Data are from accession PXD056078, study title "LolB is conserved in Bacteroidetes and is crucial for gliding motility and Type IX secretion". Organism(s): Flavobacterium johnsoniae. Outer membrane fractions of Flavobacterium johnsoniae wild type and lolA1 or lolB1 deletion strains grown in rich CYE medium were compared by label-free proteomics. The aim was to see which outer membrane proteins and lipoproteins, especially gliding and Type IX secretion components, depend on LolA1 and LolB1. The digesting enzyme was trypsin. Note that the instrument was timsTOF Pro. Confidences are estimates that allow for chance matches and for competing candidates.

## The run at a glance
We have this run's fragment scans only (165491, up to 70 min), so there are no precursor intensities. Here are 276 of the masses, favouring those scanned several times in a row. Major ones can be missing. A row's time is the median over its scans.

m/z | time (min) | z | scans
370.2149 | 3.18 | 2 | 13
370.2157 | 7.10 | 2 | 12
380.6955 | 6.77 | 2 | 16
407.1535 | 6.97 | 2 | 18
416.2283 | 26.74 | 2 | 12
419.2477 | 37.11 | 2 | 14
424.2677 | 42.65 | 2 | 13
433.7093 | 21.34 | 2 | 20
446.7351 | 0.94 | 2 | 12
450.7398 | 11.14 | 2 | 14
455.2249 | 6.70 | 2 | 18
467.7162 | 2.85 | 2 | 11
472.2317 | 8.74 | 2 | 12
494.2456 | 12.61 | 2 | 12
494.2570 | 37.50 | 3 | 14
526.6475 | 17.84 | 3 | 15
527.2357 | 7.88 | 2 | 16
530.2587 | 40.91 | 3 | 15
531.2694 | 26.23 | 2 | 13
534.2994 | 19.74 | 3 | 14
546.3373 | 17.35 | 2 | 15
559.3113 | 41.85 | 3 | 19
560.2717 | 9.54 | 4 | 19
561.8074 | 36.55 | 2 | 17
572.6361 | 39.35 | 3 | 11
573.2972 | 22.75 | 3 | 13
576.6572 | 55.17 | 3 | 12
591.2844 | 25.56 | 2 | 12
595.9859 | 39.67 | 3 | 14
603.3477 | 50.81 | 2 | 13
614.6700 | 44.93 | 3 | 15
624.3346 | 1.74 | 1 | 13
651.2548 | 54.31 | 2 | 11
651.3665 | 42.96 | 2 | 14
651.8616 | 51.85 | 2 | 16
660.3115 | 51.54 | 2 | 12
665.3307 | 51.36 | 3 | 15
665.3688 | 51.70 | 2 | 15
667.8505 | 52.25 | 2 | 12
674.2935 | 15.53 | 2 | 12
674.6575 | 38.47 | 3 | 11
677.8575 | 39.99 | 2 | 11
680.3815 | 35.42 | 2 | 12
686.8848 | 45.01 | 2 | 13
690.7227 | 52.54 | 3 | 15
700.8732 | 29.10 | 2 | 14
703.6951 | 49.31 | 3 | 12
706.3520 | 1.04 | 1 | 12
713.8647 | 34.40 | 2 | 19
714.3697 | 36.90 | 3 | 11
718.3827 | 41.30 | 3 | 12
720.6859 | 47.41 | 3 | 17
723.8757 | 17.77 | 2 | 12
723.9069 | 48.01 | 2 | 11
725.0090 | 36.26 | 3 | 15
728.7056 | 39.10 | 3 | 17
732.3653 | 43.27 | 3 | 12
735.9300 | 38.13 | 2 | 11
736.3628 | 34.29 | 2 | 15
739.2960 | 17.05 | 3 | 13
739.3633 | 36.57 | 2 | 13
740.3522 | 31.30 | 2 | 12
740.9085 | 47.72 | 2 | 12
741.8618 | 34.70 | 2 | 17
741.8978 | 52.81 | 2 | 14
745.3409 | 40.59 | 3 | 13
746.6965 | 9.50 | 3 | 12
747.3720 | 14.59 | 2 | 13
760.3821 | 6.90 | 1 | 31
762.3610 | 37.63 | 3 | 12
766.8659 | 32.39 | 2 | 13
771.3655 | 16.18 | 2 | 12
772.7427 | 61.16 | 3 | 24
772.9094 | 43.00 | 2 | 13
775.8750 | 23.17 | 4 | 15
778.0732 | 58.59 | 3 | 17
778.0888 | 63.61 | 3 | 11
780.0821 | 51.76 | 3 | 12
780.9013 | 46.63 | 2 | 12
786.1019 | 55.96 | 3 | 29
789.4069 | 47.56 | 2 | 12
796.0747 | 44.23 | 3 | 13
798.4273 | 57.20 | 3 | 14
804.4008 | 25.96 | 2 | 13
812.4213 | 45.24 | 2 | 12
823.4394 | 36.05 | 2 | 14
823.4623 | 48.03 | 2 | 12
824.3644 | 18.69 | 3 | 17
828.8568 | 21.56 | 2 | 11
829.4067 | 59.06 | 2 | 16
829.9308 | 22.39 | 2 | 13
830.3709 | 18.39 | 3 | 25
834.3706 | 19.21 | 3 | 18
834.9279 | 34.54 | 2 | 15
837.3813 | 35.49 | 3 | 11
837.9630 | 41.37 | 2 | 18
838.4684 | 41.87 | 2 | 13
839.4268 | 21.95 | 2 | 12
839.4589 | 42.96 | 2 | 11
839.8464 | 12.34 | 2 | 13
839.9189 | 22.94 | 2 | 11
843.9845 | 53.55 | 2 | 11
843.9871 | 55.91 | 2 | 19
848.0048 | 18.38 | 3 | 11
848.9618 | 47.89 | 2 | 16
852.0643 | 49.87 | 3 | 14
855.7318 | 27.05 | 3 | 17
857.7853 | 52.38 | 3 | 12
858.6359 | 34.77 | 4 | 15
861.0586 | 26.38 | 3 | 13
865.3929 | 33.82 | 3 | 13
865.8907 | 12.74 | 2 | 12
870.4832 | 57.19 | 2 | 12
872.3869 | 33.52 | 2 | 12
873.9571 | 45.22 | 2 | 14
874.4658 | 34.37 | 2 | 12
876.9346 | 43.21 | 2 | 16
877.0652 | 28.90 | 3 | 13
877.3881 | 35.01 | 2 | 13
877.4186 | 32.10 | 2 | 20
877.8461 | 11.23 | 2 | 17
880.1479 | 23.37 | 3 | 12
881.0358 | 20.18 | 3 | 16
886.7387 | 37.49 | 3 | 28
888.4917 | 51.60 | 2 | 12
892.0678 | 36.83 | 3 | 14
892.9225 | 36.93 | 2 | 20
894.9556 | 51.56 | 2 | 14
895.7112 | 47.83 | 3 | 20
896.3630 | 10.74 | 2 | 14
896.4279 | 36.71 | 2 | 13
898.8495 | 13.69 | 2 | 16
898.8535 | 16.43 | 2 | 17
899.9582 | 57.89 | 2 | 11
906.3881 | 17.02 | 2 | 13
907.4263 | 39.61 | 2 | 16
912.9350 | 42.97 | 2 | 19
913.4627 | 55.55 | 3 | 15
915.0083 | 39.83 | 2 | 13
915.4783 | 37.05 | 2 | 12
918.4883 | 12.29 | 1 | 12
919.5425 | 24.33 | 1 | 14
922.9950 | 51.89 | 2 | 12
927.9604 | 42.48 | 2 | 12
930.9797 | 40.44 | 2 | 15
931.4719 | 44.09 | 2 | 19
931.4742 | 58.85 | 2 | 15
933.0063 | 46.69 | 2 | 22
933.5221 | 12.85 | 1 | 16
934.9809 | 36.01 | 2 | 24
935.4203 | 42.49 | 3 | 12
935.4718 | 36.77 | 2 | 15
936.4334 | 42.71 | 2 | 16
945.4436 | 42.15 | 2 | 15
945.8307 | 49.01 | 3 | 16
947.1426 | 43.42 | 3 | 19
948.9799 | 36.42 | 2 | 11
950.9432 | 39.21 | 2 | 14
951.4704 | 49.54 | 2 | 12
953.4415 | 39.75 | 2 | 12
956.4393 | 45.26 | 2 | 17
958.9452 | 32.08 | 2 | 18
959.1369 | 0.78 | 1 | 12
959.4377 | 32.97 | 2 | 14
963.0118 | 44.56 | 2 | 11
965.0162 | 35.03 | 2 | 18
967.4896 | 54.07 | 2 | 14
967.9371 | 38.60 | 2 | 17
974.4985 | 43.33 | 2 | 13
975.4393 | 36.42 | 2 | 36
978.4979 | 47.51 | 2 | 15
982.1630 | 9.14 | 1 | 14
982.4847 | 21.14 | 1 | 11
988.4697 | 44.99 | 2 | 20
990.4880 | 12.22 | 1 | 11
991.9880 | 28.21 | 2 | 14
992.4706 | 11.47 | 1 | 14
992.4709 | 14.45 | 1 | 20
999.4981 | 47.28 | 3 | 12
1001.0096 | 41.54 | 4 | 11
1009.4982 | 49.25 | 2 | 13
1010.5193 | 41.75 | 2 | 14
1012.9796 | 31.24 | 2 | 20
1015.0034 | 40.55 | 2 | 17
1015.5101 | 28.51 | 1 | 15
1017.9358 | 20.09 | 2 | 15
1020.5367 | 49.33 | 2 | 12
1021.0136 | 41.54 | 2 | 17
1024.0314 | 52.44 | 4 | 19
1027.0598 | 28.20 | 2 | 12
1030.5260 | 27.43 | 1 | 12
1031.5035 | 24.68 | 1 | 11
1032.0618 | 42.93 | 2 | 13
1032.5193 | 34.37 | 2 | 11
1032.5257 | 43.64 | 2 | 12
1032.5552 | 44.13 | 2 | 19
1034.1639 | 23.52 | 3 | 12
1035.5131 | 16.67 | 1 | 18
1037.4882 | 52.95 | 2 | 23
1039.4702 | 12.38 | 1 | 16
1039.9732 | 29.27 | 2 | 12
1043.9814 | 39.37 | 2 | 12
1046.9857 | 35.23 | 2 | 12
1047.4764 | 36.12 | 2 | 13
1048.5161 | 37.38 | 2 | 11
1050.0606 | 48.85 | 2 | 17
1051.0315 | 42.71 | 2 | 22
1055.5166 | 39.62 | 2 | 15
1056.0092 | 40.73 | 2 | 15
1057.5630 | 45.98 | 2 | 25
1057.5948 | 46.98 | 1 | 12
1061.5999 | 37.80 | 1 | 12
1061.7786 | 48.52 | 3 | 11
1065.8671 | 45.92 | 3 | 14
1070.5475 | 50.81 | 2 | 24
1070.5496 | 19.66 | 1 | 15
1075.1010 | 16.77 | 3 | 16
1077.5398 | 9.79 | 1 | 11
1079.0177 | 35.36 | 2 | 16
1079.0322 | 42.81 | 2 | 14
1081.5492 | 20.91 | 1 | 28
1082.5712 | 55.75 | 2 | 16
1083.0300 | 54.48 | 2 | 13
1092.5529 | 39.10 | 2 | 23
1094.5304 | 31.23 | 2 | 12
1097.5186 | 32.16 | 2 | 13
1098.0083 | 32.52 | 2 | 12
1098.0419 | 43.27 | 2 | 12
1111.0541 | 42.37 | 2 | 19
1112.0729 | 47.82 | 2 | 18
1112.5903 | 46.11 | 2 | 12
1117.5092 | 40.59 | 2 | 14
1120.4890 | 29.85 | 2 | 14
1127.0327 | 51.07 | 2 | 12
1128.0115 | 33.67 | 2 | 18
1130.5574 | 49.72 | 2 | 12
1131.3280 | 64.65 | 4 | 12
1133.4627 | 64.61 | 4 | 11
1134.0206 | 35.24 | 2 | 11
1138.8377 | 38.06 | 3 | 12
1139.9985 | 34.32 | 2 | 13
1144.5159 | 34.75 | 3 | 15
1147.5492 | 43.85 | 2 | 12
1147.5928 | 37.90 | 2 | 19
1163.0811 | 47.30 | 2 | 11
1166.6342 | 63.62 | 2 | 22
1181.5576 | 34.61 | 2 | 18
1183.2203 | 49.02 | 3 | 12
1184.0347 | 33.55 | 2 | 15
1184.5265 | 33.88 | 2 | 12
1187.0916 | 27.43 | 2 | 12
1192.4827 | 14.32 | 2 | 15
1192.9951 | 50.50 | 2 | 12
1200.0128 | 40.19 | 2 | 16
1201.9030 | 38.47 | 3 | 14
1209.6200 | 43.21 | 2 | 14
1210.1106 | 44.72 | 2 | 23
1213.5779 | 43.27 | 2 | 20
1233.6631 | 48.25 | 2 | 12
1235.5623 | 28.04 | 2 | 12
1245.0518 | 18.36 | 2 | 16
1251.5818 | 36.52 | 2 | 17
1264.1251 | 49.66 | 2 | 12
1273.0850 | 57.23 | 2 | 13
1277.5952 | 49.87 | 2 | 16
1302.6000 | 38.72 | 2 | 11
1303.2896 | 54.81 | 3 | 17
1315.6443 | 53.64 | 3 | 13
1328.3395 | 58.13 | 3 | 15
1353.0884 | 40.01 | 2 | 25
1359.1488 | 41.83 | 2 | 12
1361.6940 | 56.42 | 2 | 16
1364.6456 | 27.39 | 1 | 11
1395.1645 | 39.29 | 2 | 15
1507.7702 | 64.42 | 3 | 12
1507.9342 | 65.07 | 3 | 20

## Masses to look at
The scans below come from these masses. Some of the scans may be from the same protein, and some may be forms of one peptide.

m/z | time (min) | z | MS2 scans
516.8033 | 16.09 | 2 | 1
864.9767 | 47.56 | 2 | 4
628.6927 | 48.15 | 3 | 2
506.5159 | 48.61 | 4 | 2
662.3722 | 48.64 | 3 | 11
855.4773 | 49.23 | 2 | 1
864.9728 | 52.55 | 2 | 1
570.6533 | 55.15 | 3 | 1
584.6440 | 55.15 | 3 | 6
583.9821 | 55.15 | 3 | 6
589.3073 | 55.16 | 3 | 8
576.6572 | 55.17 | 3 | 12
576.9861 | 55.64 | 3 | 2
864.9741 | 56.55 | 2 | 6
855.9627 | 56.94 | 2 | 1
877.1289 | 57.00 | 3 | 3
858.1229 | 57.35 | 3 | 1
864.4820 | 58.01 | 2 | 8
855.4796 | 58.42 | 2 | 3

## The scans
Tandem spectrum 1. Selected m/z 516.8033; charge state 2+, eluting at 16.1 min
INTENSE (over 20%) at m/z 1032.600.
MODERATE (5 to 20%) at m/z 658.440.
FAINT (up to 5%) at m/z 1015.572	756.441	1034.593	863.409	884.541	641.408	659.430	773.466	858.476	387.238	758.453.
Peptide matches:
1) MKDLLRTR (0.90)
Protein: Ferritin (Fjoh_0690, A5FM49)
Explained peaks: 387.238 y6(2+) | 641.408 y5-NH3 | 658.440 y5 | 756.441 y6-NH3 | 773.466 y6 | 858.476 b7 | 884.541 y7-NH3 | 1032.600 prec

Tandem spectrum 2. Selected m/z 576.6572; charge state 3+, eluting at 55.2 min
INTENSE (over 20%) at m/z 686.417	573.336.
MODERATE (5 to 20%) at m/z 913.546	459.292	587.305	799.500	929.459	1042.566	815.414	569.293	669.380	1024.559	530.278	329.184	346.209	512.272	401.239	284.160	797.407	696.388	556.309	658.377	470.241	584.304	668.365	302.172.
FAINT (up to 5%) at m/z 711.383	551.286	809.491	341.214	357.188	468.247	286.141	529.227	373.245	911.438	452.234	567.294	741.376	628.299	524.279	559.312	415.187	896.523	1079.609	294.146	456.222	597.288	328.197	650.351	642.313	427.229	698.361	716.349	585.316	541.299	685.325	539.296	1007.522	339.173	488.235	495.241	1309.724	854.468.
Peptide matches:
1) TSLVEGVENILNLQAK (0.99)
Protein: Ferritin (Fjoh_0690, A5FM49)
Explained peaks: 284.160 b3-H2O | 286.141 int(VEG) | 302.172 b3 | 328.197 y3-H2O | 329.184 y3-NH3 | 346.209 y3 | 373.245 a4 | 401.239 b4 | 427.229 int(NLQA) | 459.292 y4 | 512.272 b5-H2O | 530.278 b5 | 556.309 y5-NH3 | 559.312 a6 | 569.293 b6-H2O | 573.336 y5 | 587.305 b6 | 668.365 b7-H2O | 686.417 y6 | 797.407 b8-H2O | 799.500 y7 | 815.414 b8 | 896.523 y8-NH3 | 911.438 b9-H2O | 913.546 y8 | 929.459 b9 | 1309.724 y12-H2O

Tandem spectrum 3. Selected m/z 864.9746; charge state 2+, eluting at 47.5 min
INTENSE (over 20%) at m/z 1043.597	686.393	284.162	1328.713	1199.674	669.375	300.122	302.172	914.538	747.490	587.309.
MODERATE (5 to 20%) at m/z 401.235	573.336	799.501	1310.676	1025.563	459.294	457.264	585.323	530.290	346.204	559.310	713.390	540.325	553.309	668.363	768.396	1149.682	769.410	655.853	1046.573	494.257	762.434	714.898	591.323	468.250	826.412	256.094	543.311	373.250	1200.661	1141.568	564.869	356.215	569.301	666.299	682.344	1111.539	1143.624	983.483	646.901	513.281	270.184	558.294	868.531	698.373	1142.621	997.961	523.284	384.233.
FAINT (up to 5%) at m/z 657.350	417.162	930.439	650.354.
Compared with scan 2, the neutral mass is about 0.98 Da heavier. The peaks in common include scan 2's b3, b4, b5, b6, y3, y4, y5 and y7. Moved by the same mass: scan 2's b9 to 930.439, y8 to 914.538.
Peptide matches:
1) TSLVEGVEN(deam)ILNLQAK (0.99)
Protein: Ferritin (Fjoh_0690, A5FM49)
Explained peaks: 284.162 b3-H2O | 302.172 b3 | 346.204 y3 | 401.235 b4 | 459.294 y4 | 513.281 y9-H2O(2+) | 530.290 b5 | 559.310 a6 | 569.301 b6-H2O | 573.336 y5 | 587.309 b6 | 591.323 y11-H2O(2+) | 655.853 y12-H2O(2+) | 668.363 b7-H2O | 762.434 y14-NH3(2+) | 799.501 y7 | 914.538 y8 | 930.439 b9 | 1025.563 y9-H2O | 1142.621 y10 | 1143.624 y10 iso1 | 1199.674 y11 | 1310.676 y12-H2O | 1328.713 y12

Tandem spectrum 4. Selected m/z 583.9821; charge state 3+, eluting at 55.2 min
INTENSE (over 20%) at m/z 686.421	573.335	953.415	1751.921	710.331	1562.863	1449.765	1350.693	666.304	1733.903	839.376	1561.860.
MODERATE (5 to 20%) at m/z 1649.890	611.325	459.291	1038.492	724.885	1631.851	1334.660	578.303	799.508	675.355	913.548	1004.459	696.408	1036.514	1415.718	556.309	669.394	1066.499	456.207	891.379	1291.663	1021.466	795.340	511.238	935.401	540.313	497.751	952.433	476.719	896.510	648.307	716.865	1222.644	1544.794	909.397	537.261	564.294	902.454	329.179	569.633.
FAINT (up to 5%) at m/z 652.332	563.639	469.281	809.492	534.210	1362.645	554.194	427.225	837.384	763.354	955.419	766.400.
Relative to scan 2, the neutral mass is about 21.97 Da heavier. The peaks in common include that scan's y4, y5, y6, y7 and y8. Moved by the same mass: scan 2's b8 to 837.384.
Peptide matches:
1) TSLVEGVENILNLQAK, carrying a sodium ion in place of a proton (+21.982 Da) at an undetermined site (0.90)
Protein: Ferritin (Fjoh_0690, A5FM49)
Explained peaks: 329.179 y3-NH3 | 459.291 y4 | 556.309 y5-NH3 | 573.335 y5 | 578.303 prec-NH3(3+) | 669.394 y6-NH3 | 675.355 y12(2+) | 686.421 y6 | 724.885 y13(2+) | 799.508 y7 | 837.384 b8 | 896.510 y8-NH3 | 913.548 y8 | 1291.663 b12 | 1561.860 y14 | 1562.863 y14 iso1 | 1631.851 y15-NH3

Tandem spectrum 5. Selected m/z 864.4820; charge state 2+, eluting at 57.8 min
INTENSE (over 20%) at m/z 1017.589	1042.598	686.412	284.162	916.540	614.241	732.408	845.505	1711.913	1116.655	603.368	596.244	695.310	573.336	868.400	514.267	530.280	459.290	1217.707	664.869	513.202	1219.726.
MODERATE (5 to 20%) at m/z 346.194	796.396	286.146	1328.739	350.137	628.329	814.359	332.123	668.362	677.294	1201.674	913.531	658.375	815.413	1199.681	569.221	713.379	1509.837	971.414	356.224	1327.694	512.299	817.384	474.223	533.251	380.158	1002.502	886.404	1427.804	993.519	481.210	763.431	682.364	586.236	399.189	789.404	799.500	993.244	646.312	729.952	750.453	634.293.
The same neutral mass as scan 2, in a different charge state, but 3 min later. Shared peaks include scan 2's b5, b8, y4, y5, y6, y7 and y8.
Peptide matches:
1) TSLVEGVENILNLQAK (0.90)
Protein: Ferritin (Fjoh_0690, A5FM49)
Explained peaks: 284.162 b3-H2O | 459.290 y4 | 530.280 b5 | 573.336 y5 | 668.362 b7-H2O | 686.412 y6 | 799.500 y7 | 815.413 b8 | 913.531 y8 | 1042.598 y9

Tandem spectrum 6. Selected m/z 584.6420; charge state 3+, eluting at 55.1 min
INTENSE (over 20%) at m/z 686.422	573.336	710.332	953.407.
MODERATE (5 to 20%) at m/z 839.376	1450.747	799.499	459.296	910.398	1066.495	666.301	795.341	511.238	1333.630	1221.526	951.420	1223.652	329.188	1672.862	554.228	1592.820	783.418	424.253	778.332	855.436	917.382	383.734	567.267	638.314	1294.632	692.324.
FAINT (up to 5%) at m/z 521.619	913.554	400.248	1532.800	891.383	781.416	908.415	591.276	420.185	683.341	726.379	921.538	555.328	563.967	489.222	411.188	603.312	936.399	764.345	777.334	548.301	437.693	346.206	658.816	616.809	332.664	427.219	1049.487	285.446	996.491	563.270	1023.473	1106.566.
Peptide matches:
1) TSLVEGVENILNLQAK with an aluminium ion in place of three protons (+23.958 Da) (unlocalised) (0.40)
Protein: Ferritin (Fjoh_0690, A5FM49), if the peptide is right
Explained peaks: 329.188 y3-NH3 | 346.206 y3 | 400.248 y7(2+) | 459.296 y4 | 573.336 y5 | 603.312 y11-NH3(2+) | 686.422 y6 | 799.499 y7 | 839.376 b8 | 913.554 y8 | 936.399 b9-NH3 | 953.407 b9 | 1049.487 b10-NH3 | 1066.495 b10 | 1450.747 y13

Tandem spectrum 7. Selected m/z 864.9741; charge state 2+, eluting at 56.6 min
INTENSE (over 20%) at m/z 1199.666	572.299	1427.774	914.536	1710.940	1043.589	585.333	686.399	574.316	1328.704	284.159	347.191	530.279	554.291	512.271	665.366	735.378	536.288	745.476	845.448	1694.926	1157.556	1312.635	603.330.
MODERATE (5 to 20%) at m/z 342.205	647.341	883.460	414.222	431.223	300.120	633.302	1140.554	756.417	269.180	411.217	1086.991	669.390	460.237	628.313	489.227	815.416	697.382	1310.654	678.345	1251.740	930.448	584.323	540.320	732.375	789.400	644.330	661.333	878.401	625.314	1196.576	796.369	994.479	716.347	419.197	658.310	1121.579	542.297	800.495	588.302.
The same precursor as scan 3, but 9 min later. A modification may sit on another residue here, which would move the fragments between the two sites. Recurring here: that scan's b5, y8, y11 and y12.
Peptide matches:
1) TSLVEGVENILNLQ(deam)AK (0.80)
2) TSLVEGVENILN(deam)LQAK (0.15)
These differ only in where the modification sits.
Protein: Ferritin (Fjoh_0690, A5FM49)
Explained peaks (first sequence): 284.159 b3-H2O | 342.205 int(LVE) | 347.191 y3 | 512.271 b5-H2O | 530.279 b5 | 574.316 y5 | 800.495 y7 | 815.416 b8 | 914.536 y8 | 1043.589 y9 | 1199.666 y11 | 1328.704 y12 | 1427.774 y13

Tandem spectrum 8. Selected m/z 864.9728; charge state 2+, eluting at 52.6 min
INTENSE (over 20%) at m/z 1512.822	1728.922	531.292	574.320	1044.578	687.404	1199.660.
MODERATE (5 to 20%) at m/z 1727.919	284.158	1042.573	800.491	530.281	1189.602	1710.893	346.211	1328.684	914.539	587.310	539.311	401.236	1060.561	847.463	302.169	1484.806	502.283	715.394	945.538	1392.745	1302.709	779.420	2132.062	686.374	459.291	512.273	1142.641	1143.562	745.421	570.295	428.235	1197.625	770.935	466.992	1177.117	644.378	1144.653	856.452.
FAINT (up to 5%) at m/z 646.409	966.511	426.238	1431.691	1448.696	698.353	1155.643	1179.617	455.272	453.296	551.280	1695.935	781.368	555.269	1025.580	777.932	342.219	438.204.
The same precursor as scan 3, but 5 min later. A modification may sit on another residue here, which would move the fragments between the two sites. The peaks in common include that scan's b5, b6, y3, y4, y8, y10, y11 and y12.
Peptide matches:
1) TSLVEGVENILN(deam)LQAK (0.98)
Protein: Ferritin (Fjoh_0690, A5FM49)
Explained peaks: 284.158 b3-H2O | 302.169 b3 | 346.211 y3 | 401.236 b4 | 459.291 y4 | 512.273 b5-H2O | 530.281 b5 | 574.320 y5 | 587.310 b6 | 686.374 b7 | 687.404 y6 | 770.935 y14(2+) | 800.491 y7 | 856.452 prec-NH3(2+) | 914.539 y8 | 1025.580 y9-H2O | 1142.641 y10 | 1155.643 b11 | 1199.660 y11 | 1328.684 y12

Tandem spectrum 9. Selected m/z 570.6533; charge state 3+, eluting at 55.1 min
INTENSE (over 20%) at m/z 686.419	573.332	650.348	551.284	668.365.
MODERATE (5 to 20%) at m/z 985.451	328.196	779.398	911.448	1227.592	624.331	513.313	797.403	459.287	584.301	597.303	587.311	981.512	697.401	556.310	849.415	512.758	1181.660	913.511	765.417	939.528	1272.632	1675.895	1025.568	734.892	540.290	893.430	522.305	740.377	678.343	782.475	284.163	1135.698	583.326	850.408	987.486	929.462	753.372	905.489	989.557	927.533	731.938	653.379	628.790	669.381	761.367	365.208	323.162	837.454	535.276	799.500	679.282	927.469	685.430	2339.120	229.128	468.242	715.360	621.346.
Peptide matches:
1) T(-h2o)SLVEGVENILNLQAK (0.15)
2) TS(-h2o)LVEGVENILNLQAK (0.10)
3) TSLVE(-h2o)GVENILNLQAK (0.10)
These differ only in where the modification sits.
Protein: Ferritin (Fjoh_0690, A5FM49), if the peptide is right
Explained peaks (first sequence): 284.163 b3 | 328.196 y3-H2O | 459.287 y4 | 551.284 b6-H2O | 556.310 y5-NH3 | 573.332 y5 | 650.348 b7-H2O | 668.365 b7 | 669.381 y6-NH3 | 686.419 y6 | 779.398 b8-H2O | 782.475 y7-NH3 | 797.403 b8 | 799.500 y7 | 893.430 b9-H2O | 911.448 b9 | 1025.568 y9-NH3 | 1181.660 y11-NH3

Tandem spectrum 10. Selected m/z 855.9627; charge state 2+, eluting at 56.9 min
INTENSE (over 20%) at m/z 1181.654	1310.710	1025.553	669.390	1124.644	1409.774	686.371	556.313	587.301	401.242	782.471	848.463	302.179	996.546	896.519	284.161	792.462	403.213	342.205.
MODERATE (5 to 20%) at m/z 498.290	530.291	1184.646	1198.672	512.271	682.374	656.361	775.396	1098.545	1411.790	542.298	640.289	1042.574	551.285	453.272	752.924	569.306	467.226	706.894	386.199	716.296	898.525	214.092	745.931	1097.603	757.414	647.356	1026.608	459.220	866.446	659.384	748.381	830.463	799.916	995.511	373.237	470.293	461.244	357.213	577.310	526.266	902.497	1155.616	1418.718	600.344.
Peptide matches:
1) TSLVEGVENILN(-nh3)LQAK (0.50)
2) TSLVEGVENILNLQ(-nh3)AK (0.25)
These differ only in where the modification sits.
Protein: Ferritin (Fjoh_0690, A5FM49), if the peptide is right
Explained peaks (first sequence): 284.161 b3-H2O | 342.205 int(LVE) | 401.242 b4 | 512.271 b5-H2O | 530.291 b5 | 556.313 y5 | 587.301 b6 | 669.390 y6 | 686.371 b7 | 752.924 y14-H2O(2+) | 782.471 y7 | 896.519 y8 | 1025.553 y9 | 1124.644 y10 | 1155.616 b11 | 1181.654 y11 | 1310.710 y12 | 1409.774 y13

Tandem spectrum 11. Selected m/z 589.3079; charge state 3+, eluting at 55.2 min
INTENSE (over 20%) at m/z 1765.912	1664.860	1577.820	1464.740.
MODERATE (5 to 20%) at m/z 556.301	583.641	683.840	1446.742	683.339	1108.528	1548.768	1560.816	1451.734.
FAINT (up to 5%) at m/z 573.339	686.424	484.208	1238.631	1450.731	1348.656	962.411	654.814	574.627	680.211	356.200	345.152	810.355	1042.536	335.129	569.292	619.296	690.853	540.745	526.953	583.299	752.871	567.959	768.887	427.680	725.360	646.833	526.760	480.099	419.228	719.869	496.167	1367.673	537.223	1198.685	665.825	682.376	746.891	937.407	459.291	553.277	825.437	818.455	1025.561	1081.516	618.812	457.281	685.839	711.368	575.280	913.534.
Against scan 2, this peptide measures about 37.95 Da heavier. Shared peaks include scan 2's y4, y5, y6 and y8.
Peptide matches:
1) TSLVEGVENILNLQAK with a potassium ion in place of a proton (+37.956 Da) (unlocalised) (0.90)
Protein: Ferritin (Fjoh_0690, A5FM49)
Explained peaks: 457.281 y8(2+) | 459.291 y4 | 556.301 y5-NH3 | 573.339 y5 | 583.299 prec-H2O(3+) | 583.641 prec-NH3(3+) | 683.339 y12(2+) | 686.424 y6 | 913.534 y8 | 1025.561 y9-NH3 | 1198.685 y11 | 1348.656 y12-NH3 | 1446.742 y13-H2O | 1464.740 y13 | 1548.768 b14 | 1560.816 y14-NH3 | 1577.820 y14 | 1664.860 y15 | 1765.912 prec

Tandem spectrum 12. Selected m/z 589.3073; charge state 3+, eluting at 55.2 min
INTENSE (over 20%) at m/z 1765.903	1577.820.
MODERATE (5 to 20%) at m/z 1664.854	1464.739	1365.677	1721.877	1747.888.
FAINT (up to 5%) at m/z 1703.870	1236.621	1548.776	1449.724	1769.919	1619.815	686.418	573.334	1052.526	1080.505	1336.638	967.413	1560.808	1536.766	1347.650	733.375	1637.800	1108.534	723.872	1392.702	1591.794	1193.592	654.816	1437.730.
Same precursor as scan 11 and at about the same time. A modification may sit on another residue here, which would move the fragments between the two sites. The peaks in common include scan 11's b14, y5, y6, y13, y14 and y15.
Peptide matches:
1) TSLVEGVENILNLQAK and a potassium ion in place of a proton (+37.956 Da), position not fixed by the fragments (0.90)
Protein: Ferritin (Fjoh_0690, A5FM49)
Explained peaks: 573.334 y5 | 686.418 y6 | 723.872 y13-H2O(2+) | 967.413 b9 | 1080.505 b10 | 1193.592 b11 | 1236.621 y11 | 1347.650 y12-H2O | 1365.677 y12 | 1464.739 y13 | 1548.776 b14 | 1560.808 y14-NH3 | 1577.820 y14 | 1619.815 b15 | 1664.854 y15 | 1765.903 prec

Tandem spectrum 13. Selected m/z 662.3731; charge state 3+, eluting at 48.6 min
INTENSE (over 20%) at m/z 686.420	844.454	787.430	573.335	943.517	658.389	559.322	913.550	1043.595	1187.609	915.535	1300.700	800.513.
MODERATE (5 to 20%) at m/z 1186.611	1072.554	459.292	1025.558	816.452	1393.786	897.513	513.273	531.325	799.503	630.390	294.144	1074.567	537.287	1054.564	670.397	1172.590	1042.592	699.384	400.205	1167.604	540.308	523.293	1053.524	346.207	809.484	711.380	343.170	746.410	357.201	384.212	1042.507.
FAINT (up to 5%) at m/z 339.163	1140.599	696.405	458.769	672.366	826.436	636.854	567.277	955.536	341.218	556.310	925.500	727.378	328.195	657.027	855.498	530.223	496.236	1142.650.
Relative to scan 2, this peptide measures about 257.15 Da heavier. The peaks in common include scan 2's y3, y4, y5, y6, y7 and y8. Moved by the same mass: that scan's b3 to 559.322 (b5 here), b4 to 658.389 (b6 here), b5 to 787.430 (b7 here), b6 to 844.454 (b8 here), b8 to 1072.554 (b10 here).
Peptide matches:
1) TRTSLVEGVENILNLQAK (0.99)
Protein: Ferritin (Fjoh_0690, A5FM49)
Explained peaks: 328.195 y3-H2O | 341.218 int(NIL) | 346.207 y3 | 459.292 y4 | 531.325 a5 | 556.310 y5-NH3 | 559.322 b5 | 573.335 y5 | 630.390 a6 | 658.389 b6 | 686.420 y6 | 787.430 b7 | 799.503 y7 | 816.452 a8 | 826.436 b8-H2O | 844.454 b8 | 913.550 y8 | 925.500 b9-H2O | 943.517 b9 | 1025.558 y9-NH3 | 1042.592 y9 | 1054.564 b10-H2O | 1072.554 b10 | 1186.611 b11

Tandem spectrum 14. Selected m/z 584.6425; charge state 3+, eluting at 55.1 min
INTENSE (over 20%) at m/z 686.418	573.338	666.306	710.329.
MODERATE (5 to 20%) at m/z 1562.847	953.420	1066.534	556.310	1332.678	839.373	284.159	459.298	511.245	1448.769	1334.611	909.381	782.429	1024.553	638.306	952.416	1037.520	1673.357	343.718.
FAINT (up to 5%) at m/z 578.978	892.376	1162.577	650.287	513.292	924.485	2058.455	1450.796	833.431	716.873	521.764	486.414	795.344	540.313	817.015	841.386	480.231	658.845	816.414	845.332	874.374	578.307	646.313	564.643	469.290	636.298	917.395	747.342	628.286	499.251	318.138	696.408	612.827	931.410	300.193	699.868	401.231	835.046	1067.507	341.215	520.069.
Peptide matches:
1) TSLVEGVENILNLQAK plus an aluminium ion in place of three protons (+23.958 Da), site not determined (0.40)
Protein: Ferritin (Fjoh_0690, A5FM49), if the peptide is right
Explained peaks: 284.159 b3-H2O | 300.193 int(SLV) | 343.718 y6(2+) | 459.298 y4 | 513.292 y9-NH3(2+) | 556.310 y5-NH3 | 573.338 y5 | 578.978 prec-NH3(3+) | 686.418 y6 | 710.329 b7 | 716.873 y13-H2O(2+) | 782.429 y14(2+) | 839.373 b8 | 953.420 b9 | 1162.577 b11-NH3

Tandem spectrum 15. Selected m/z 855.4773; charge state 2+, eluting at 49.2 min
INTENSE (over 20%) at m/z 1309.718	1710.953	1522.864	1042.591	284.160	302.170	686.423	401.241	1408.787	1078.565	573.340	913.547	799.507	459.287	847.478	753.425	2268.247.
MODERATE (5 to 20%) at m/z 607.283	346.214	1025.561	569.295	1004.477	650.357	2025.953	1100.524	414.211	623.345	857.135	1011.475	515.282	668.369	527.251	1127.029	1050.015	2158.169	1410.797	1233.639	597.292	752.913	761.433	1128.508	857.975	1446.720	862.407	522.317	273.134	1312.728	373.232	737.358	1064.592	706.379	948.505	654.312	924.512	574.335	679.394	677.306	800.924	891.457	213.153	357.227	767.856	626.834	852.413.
Compared with scan 5, this peptide measures about 18.01 Da lighter. Recurring here: scan 5's y4, y5, y6, y7, y8 and y9.
Peptide matches:
1) TSLVE(-h2o)GVENILNLQAK (0.85)
Protein: Ferritin (Fjoh_0690, A5FM49)
Explained peaks: 284.160 b3-H2O | 302.170 b3 | 346.214 y3 | 401.241 b4 | 459.287 y4 | 569.295 b6 | 573.340 y5 | 650.357 b7-H2O | 668.369 b7 | 686.423 y6 | 752.913 y14-NH3(2+) | 761.433 y14(2+) | 799.507 y7 | 913.547 y8 | 1025.561 y9-NH3 | 1042.591 y9 | 1233.639 b12-H2O | 1309.718 y12 | 1408.787 y13

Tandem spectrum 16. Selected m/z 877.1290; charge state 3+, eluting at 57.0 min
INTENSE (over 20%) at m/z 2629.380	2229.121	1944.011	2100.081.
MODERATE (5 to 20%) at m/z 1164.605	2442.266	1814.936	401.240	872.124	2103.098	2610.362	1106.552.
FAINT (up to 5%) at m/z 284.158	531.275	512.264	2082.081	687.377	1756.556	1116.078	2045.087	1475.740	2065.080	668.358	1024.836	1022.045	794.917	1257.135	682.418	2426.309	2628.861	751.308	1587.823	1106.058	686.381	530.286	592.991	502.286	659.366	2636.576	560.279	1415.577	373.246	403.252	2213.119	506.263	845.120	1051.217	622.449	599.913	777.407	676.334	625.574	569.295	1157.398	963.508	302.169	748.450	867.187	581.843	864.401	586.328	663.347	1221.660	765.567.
Peptide matches:
1) TSLVEGVENILNLQAK(cam)LESDASNK (0.30)
Protein: Ferritin (Fjoh_0690, A5FM49), if the peptide is right
Explained peaks: 284.158 b3-H2O | 302.169 b3 | 401.240 b4 | 502.286 a5 | 512.264 b5-H2O | 530.286 b5 | 560.279 y10(2+) | 569.295 b6-H2O | 668.358 b7-H2O | 686.381 b7 | 963.508 y17-H2O(2+) | 1022.045 y18(2+) | 1106.058 b20(2+) | 1106.552 y20-NH3(2+) | 1164.605 y21(2+) | 1587.823 y14 | 1814.936 y16 | 1944.011 y17 | 2082.081 y19-H2O | 2100.081 y19 | 2229.121 y20

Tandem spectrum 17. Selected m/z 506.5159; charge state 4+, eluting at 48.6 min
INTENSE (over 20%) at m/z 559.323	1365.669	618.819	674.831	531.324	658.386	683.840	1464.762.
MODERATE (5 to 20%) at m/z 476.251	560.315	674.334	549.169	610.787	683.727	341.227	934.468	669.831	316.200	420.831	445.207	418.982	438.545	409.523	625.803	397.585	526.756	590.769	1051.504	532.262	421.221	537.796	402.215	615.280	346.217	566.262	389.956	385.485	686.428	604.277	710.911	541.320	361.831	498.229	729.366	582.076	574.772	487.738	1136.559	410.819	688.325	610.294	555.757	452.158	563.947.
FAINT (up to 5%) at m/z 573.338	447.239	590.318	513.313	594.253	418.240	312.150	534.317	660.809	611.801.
Peptide matches:
1) TRTSLVEGVENILNLQAK, carrying a calcium ion in place of two protons (+37.947 Da) at an undetermined site (0.40)
Protein: Ferritin (Fjoh_0690, A5FM49), if the peptide is right
Explained peaks: 531.324 a5 | 532.262 y9-NH3(2+) | 541.320 b5-H2O | 555.757 b10(2+) | 559.323 b5 | 573.338 y5 | 604.277 b11-NH3(2+) | 610.294 y11-NH3(2+) | 618.819 y11(2+) | 658.386 b6 | 660.809 b12-NH3(2+) | 674.334 y12-H2O(2+) | 674.831 y12-NH3(2+) | 686.428 y6 | 1365.669 y12 | 1464.762 y13

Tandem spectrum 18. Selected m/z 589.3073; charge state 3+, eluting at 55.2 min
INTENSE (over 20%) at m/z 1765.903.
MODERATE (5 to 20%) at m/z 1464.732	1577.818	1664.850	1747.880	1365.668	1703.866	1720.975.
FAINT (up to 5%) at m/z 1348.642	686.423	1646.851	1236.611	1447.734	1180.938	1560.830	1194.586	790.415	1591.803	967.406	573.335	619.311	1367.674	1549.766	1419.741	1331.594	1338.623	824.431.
Against scan 2, the neutral mass is about 37.95 Da heavier. The peaks in common include scan 2's y5 and y6. Shifted by that mass: that scan's b9 to 967.406.
Peptide matches:
1) TSLVEGVENILNLQAK with a calcium ion in place of two protons (+37.947 Da); the site is not settled (0.90)
Protein: Ferritin (Fjoh_0690, A5FM49)
Explained peaks: 573.335 y5 | 686.423 y6 | 967.406 b9 | 1348.642 y12-NH3 | 1365.668 y12 | 1464.732 y13 | 1577.818 y14 | 1646.851 y15-H2O | 1664.850 y15 | 1765.903 prec

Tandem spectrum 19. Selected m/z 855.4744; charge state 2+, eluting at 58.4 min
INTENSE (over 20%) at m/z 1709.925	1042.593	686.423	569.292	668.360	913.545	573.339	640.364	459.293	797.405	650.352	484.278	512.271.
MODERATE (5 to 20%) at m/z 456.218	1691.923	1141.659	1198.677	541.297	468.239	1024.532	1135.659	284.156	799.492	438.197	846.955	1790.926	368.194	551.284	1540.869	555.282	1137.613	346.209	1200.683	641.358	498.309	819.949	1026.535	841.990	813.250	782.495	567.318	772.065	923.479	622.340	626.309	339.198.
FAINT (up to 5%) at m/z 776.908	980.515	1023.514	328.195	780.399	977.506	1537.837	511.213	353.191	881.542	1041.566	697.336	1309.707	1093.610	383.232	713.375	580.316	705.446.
Peptide matches:
1) T(-h2o)SLVEGVENILNLQAK (0.45)
2) TS(-h2o)LVEGVENILNLQAK (0.35)
3) TSLVE(-h2o)GVENILNLQAK (0.10)
These differ only in where the modification sits.
Protein: Ferritin (Fjoh_0690, A5FM49)
Explained peaks (first sequence): 284.156 b3 | 346.209 y3 | 383.232 b4 | 459.293 y4 | 484.278 a5 | 512.271 b5 | 541.297 a6 | 551.284 b6-H2O | 569.292 b6 | 573.339 y5 | 640.364 a7 | 650.352 b7-H2O | 668.360 b7 | 686.423 y6 | 797.405 b8 | 799.492 y7 | 846.955 prec-NH3(2+) | 913.545 y8 | 1024.532 b10 | 1042.593 y9 | 1137.613 b11 | 1141.659 y10 | 1198.677 y11 | 1309.707 y12-H2O

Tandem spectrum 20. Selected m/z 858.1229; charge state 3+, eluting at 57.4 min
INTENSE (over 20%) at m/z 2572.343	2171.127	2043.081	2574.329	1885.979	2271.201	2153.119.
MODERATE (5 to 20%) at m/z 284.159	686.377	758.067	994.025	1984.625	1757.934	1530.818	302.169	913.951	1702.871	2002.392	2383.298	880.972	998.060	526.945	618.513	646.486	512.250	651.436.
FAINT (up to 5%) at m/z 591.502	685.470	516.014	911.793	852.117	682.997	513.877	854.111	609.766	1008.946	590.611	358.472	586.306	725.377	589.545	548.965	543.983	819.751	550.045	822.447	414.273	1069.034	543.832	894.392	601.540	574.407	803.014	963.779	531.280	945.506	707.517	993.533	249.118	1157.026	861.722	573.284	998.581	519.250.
Relative to scan 2, this peptide measures about 844.40 Da heavier. Shared peaks include scan 2's b3. Moved by the same mass: that scan's y6 to 1530.818 (y14 here), y8 to 1757.934 (y16 here).
Peptide matches:
1) TSLVEGVENILNLQAKLESDASNK (0.90)
Protein: Ferritin (Fjoh_0690, A5FM49)
Explained peaks: 284.159 b3-H2O | 302.169 b3 | 686.377 b7 | 822.447 y15(2+) | 852.117 prec-H2O(3+) | 993.533 y18(2+) | 1069.034 b20-NH3(2+) | 1530.818 y14 | 1757.934 y16 | 2043.081 y19 | 2271.201 y21 | 2572.343 prec

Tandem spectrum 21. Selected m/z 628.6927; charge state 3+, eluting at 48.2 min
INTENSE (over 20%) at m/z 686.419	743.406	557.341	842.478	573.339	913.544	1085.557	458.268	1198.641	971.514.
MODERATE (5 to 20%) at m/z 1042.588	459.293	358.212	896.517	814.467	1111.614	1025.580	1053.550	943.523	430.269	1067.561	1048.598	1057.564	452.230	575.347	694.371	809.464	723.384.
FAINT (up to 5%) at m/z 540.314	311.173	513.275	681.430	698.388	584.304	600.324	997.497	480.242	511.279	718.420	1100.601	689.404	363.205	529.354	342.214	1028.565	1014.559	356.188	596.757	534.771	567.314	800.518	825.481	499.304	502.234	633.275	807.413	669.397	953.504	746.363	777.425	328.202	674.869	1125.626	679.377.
Compared with scan 13, the neutral mass is about 101.04 Da lighter. Recurring here: that scan's y4, y5, y6, y8 and y9. Shifted by that mass: that scan's b6 to 557.341 (b5 here), b8 to 743.406 (b7 here), b9 to 842.478 (b8 here), b10 to 971.514 (b9 here), b11 to 1085.557 (b10 here).
Peptide matches:
1) RTSLVEGVENILNLQAK (0.99)
Protein: Ferritin (Fjoh_0690, A5FM49)
Explained peaks: 363.205 b7-H2O(2+) | 458.268 b4 | 459.293 y4 | 534.771 b10-NH3(2+) | 540.314 b5-NH3 | 557.341 b5 | 573.339 y5 | 669.397 y6-NH3 | 686.419 y6 | 743.406 b7 | 842.478 b8 | 896.517 y8-NH3 | 913.544 y8 | 943.523 a9 | 953.504 b9-H2O | 971.514 b9 | 1042.588 y9 | 1057.564 a10 | 1085.557 b10 | 1198.641 b11

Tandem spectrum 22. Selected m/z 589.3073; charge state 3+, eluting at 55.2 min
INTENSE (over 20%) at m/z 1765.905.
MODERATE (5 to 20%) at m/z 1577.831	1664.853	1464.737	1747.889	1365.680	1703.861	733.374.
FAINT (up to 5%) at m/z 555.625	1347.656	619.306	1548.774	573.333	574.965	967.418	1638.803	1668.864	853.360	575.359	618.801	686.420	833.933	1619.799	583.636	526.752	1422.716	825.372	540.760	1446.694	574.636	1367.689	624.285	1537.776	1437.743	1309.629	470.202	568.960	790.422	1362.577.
The same precursor as scan 12 and at about the same time. A modification may sit on another residue here, which would move the fragments between the two sites. Shared peaks include that scan's b14, b15, y5, y6, y12, y13, y14 and y15.
Peptide matches:
1) TSLVEGVENILNLQAK with a potassium ion in place of a proton (+37.956 Da); the site is not settled (0.90)
Protein: Ferritin (Fjoh_0690, A5FM49)
Explained peaks: 555.625 y15(3+) | 573.333 y5 | 583.636 prec-NH3(3+) | 686.420 y6 | 825.372 a8 | 853.360 b8 | 967.418 b9 | 1347.656 y12-H2O | 1365.680 y12 | 1464.737 y13 | 1548.774 b14 | 1577.831 y14 | 1619.799 b15 | 1664.853 y15 | 1765.905 prec

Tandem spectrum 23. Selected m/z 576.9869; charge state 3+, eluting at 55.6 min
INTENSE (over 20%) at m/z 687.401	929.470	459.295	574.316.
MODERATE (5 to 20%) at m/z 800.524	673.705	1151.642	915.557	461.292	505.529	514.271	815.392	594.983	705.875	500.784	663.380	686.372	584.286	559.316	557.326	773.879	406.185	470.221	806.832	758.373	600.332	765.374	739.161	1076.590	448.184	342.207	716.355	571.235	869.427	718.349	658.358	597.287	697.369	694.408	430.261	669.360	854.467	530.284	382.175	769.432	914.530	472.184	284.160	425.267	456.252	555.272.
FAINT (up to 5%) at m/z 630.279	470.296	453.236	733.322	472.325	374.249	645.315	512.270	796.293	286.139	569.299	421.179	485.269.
Same neutral mass as scan 3, in a different charge state, but 8 min later. A modification may sit on another residue here, which would move the fragments between the two sites. The peaks in common include that scan's b5, y4 and y8.
Peptide matches:
1) TSLVEGVENILN(deam)LQAK (0.90)
Protein: Ferritin (Fjoh_0690, A5FM49)
Explained peaks: 284.160 b3-H2O | 286.139 int(VEG) | 459.295 y4 | 512.270 b5-H2O | 530.284 b5 | 569.299 b6-H2O | 574.316 y5 | 600.332 y11(2+) | 686.372 b7 | 687.401 y6 | 705.875 y13-NH3(2+) | 914.530 y8 | 929.470 b9

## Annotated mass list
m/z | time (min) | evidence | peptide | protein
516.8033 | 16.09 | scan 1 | MKDLLRTR | Ferritin (A5FM49)
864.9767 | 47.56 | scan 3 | TSLVEGVEN(deam)ILNLQAK | Ferritin (A5FM49)
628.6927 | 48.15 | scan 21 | RTSLVEGVENILNLQAK | Ferritin (A5FM49)
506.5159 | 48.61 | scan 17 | TRTSLVEGVENILNLQAK with a calcium ion in place of two protons (+37.947 Da); the site is not settled (only a guess) | Ferritin (A5FM49), if the peptide is right
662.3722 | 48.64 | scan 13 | TRTSLVEGVENILNLQAK | Ferritin (A5FM49)
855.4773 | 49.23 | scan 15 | TSLVE(-h2o)GVENILNLQAK | Ferritin (A5FM49)
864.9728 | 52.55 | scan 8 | TSLVEGVENILN(deam)LQAK | Ferritin (A5FM49)
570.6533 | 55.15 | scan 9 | T(-h2o)SLVEGVENILNLQAK (only a guess) | Ferritin (A5FM49), if the peptide is right
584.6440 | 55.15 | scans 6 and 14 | TSLVEGVENILNLQAK and an aluminium ion in place of three protons (+23.958 Da), position not fixed by the fragments (only a guess) | Ferritin (A5FM49), if the peptide is right
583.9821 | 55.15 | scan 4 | TSLVEGVENILNLQAK + a sodium ion in place of a proton (+21.982 Da) (site open) | Ferritin (A5FM49)
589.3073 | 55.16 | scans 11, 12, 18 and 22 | TSLVEGVENILNLQAK with a potassium ion in place of a proton (+37.956 Da) (unlocalised) | Ferritin (A5FM49)
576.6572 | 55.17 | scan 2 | TSLVEGVENILNLQAK | Ferritin (A5FM49)
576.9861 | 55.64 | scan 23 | TSLVEGVENILN(deam)LQAK | Ferritin (A5FM49)
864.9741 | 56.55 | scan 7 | TSLVEGVENILNLQ(deam)AK (site uncertain) | Ferritin (A5FM49)
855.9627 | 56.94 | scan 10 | TSLVEGVENILN(-nh3)LQAK (only a guess) | Ferritin (A5FM49), if the peptide is right
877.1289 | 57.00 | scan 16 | TSLVEGVENILNLQAK(cam)LESDASNK (only a guess) | Ferritin (A5FM49), if the peptide is right
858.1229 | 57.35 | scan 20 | TSLVEGVENILNLQAKLESDASNK | Ferritin (A5FM49)
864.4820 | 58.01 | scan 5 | TSLVEGVENILNLQAK | Ferritin (A5FM49)
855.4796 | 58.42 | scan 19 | T(-h2o)SLVEGVENILNLQAK (site uncertain) | Ferritin (A5FM49)

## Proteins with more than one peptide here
- Scans 1, 2, 3, 4, 5, 7, 8, 11, 12, 13, 15, 18, 19, 20, 21, 22 and 23: 5 peptides of Ferritin (Fjoh_0690, A5FM49). These scans cover residues 1-32 of its 172 residues. Scans 6, 9, 10, 14, 16 and 17 may belong here too.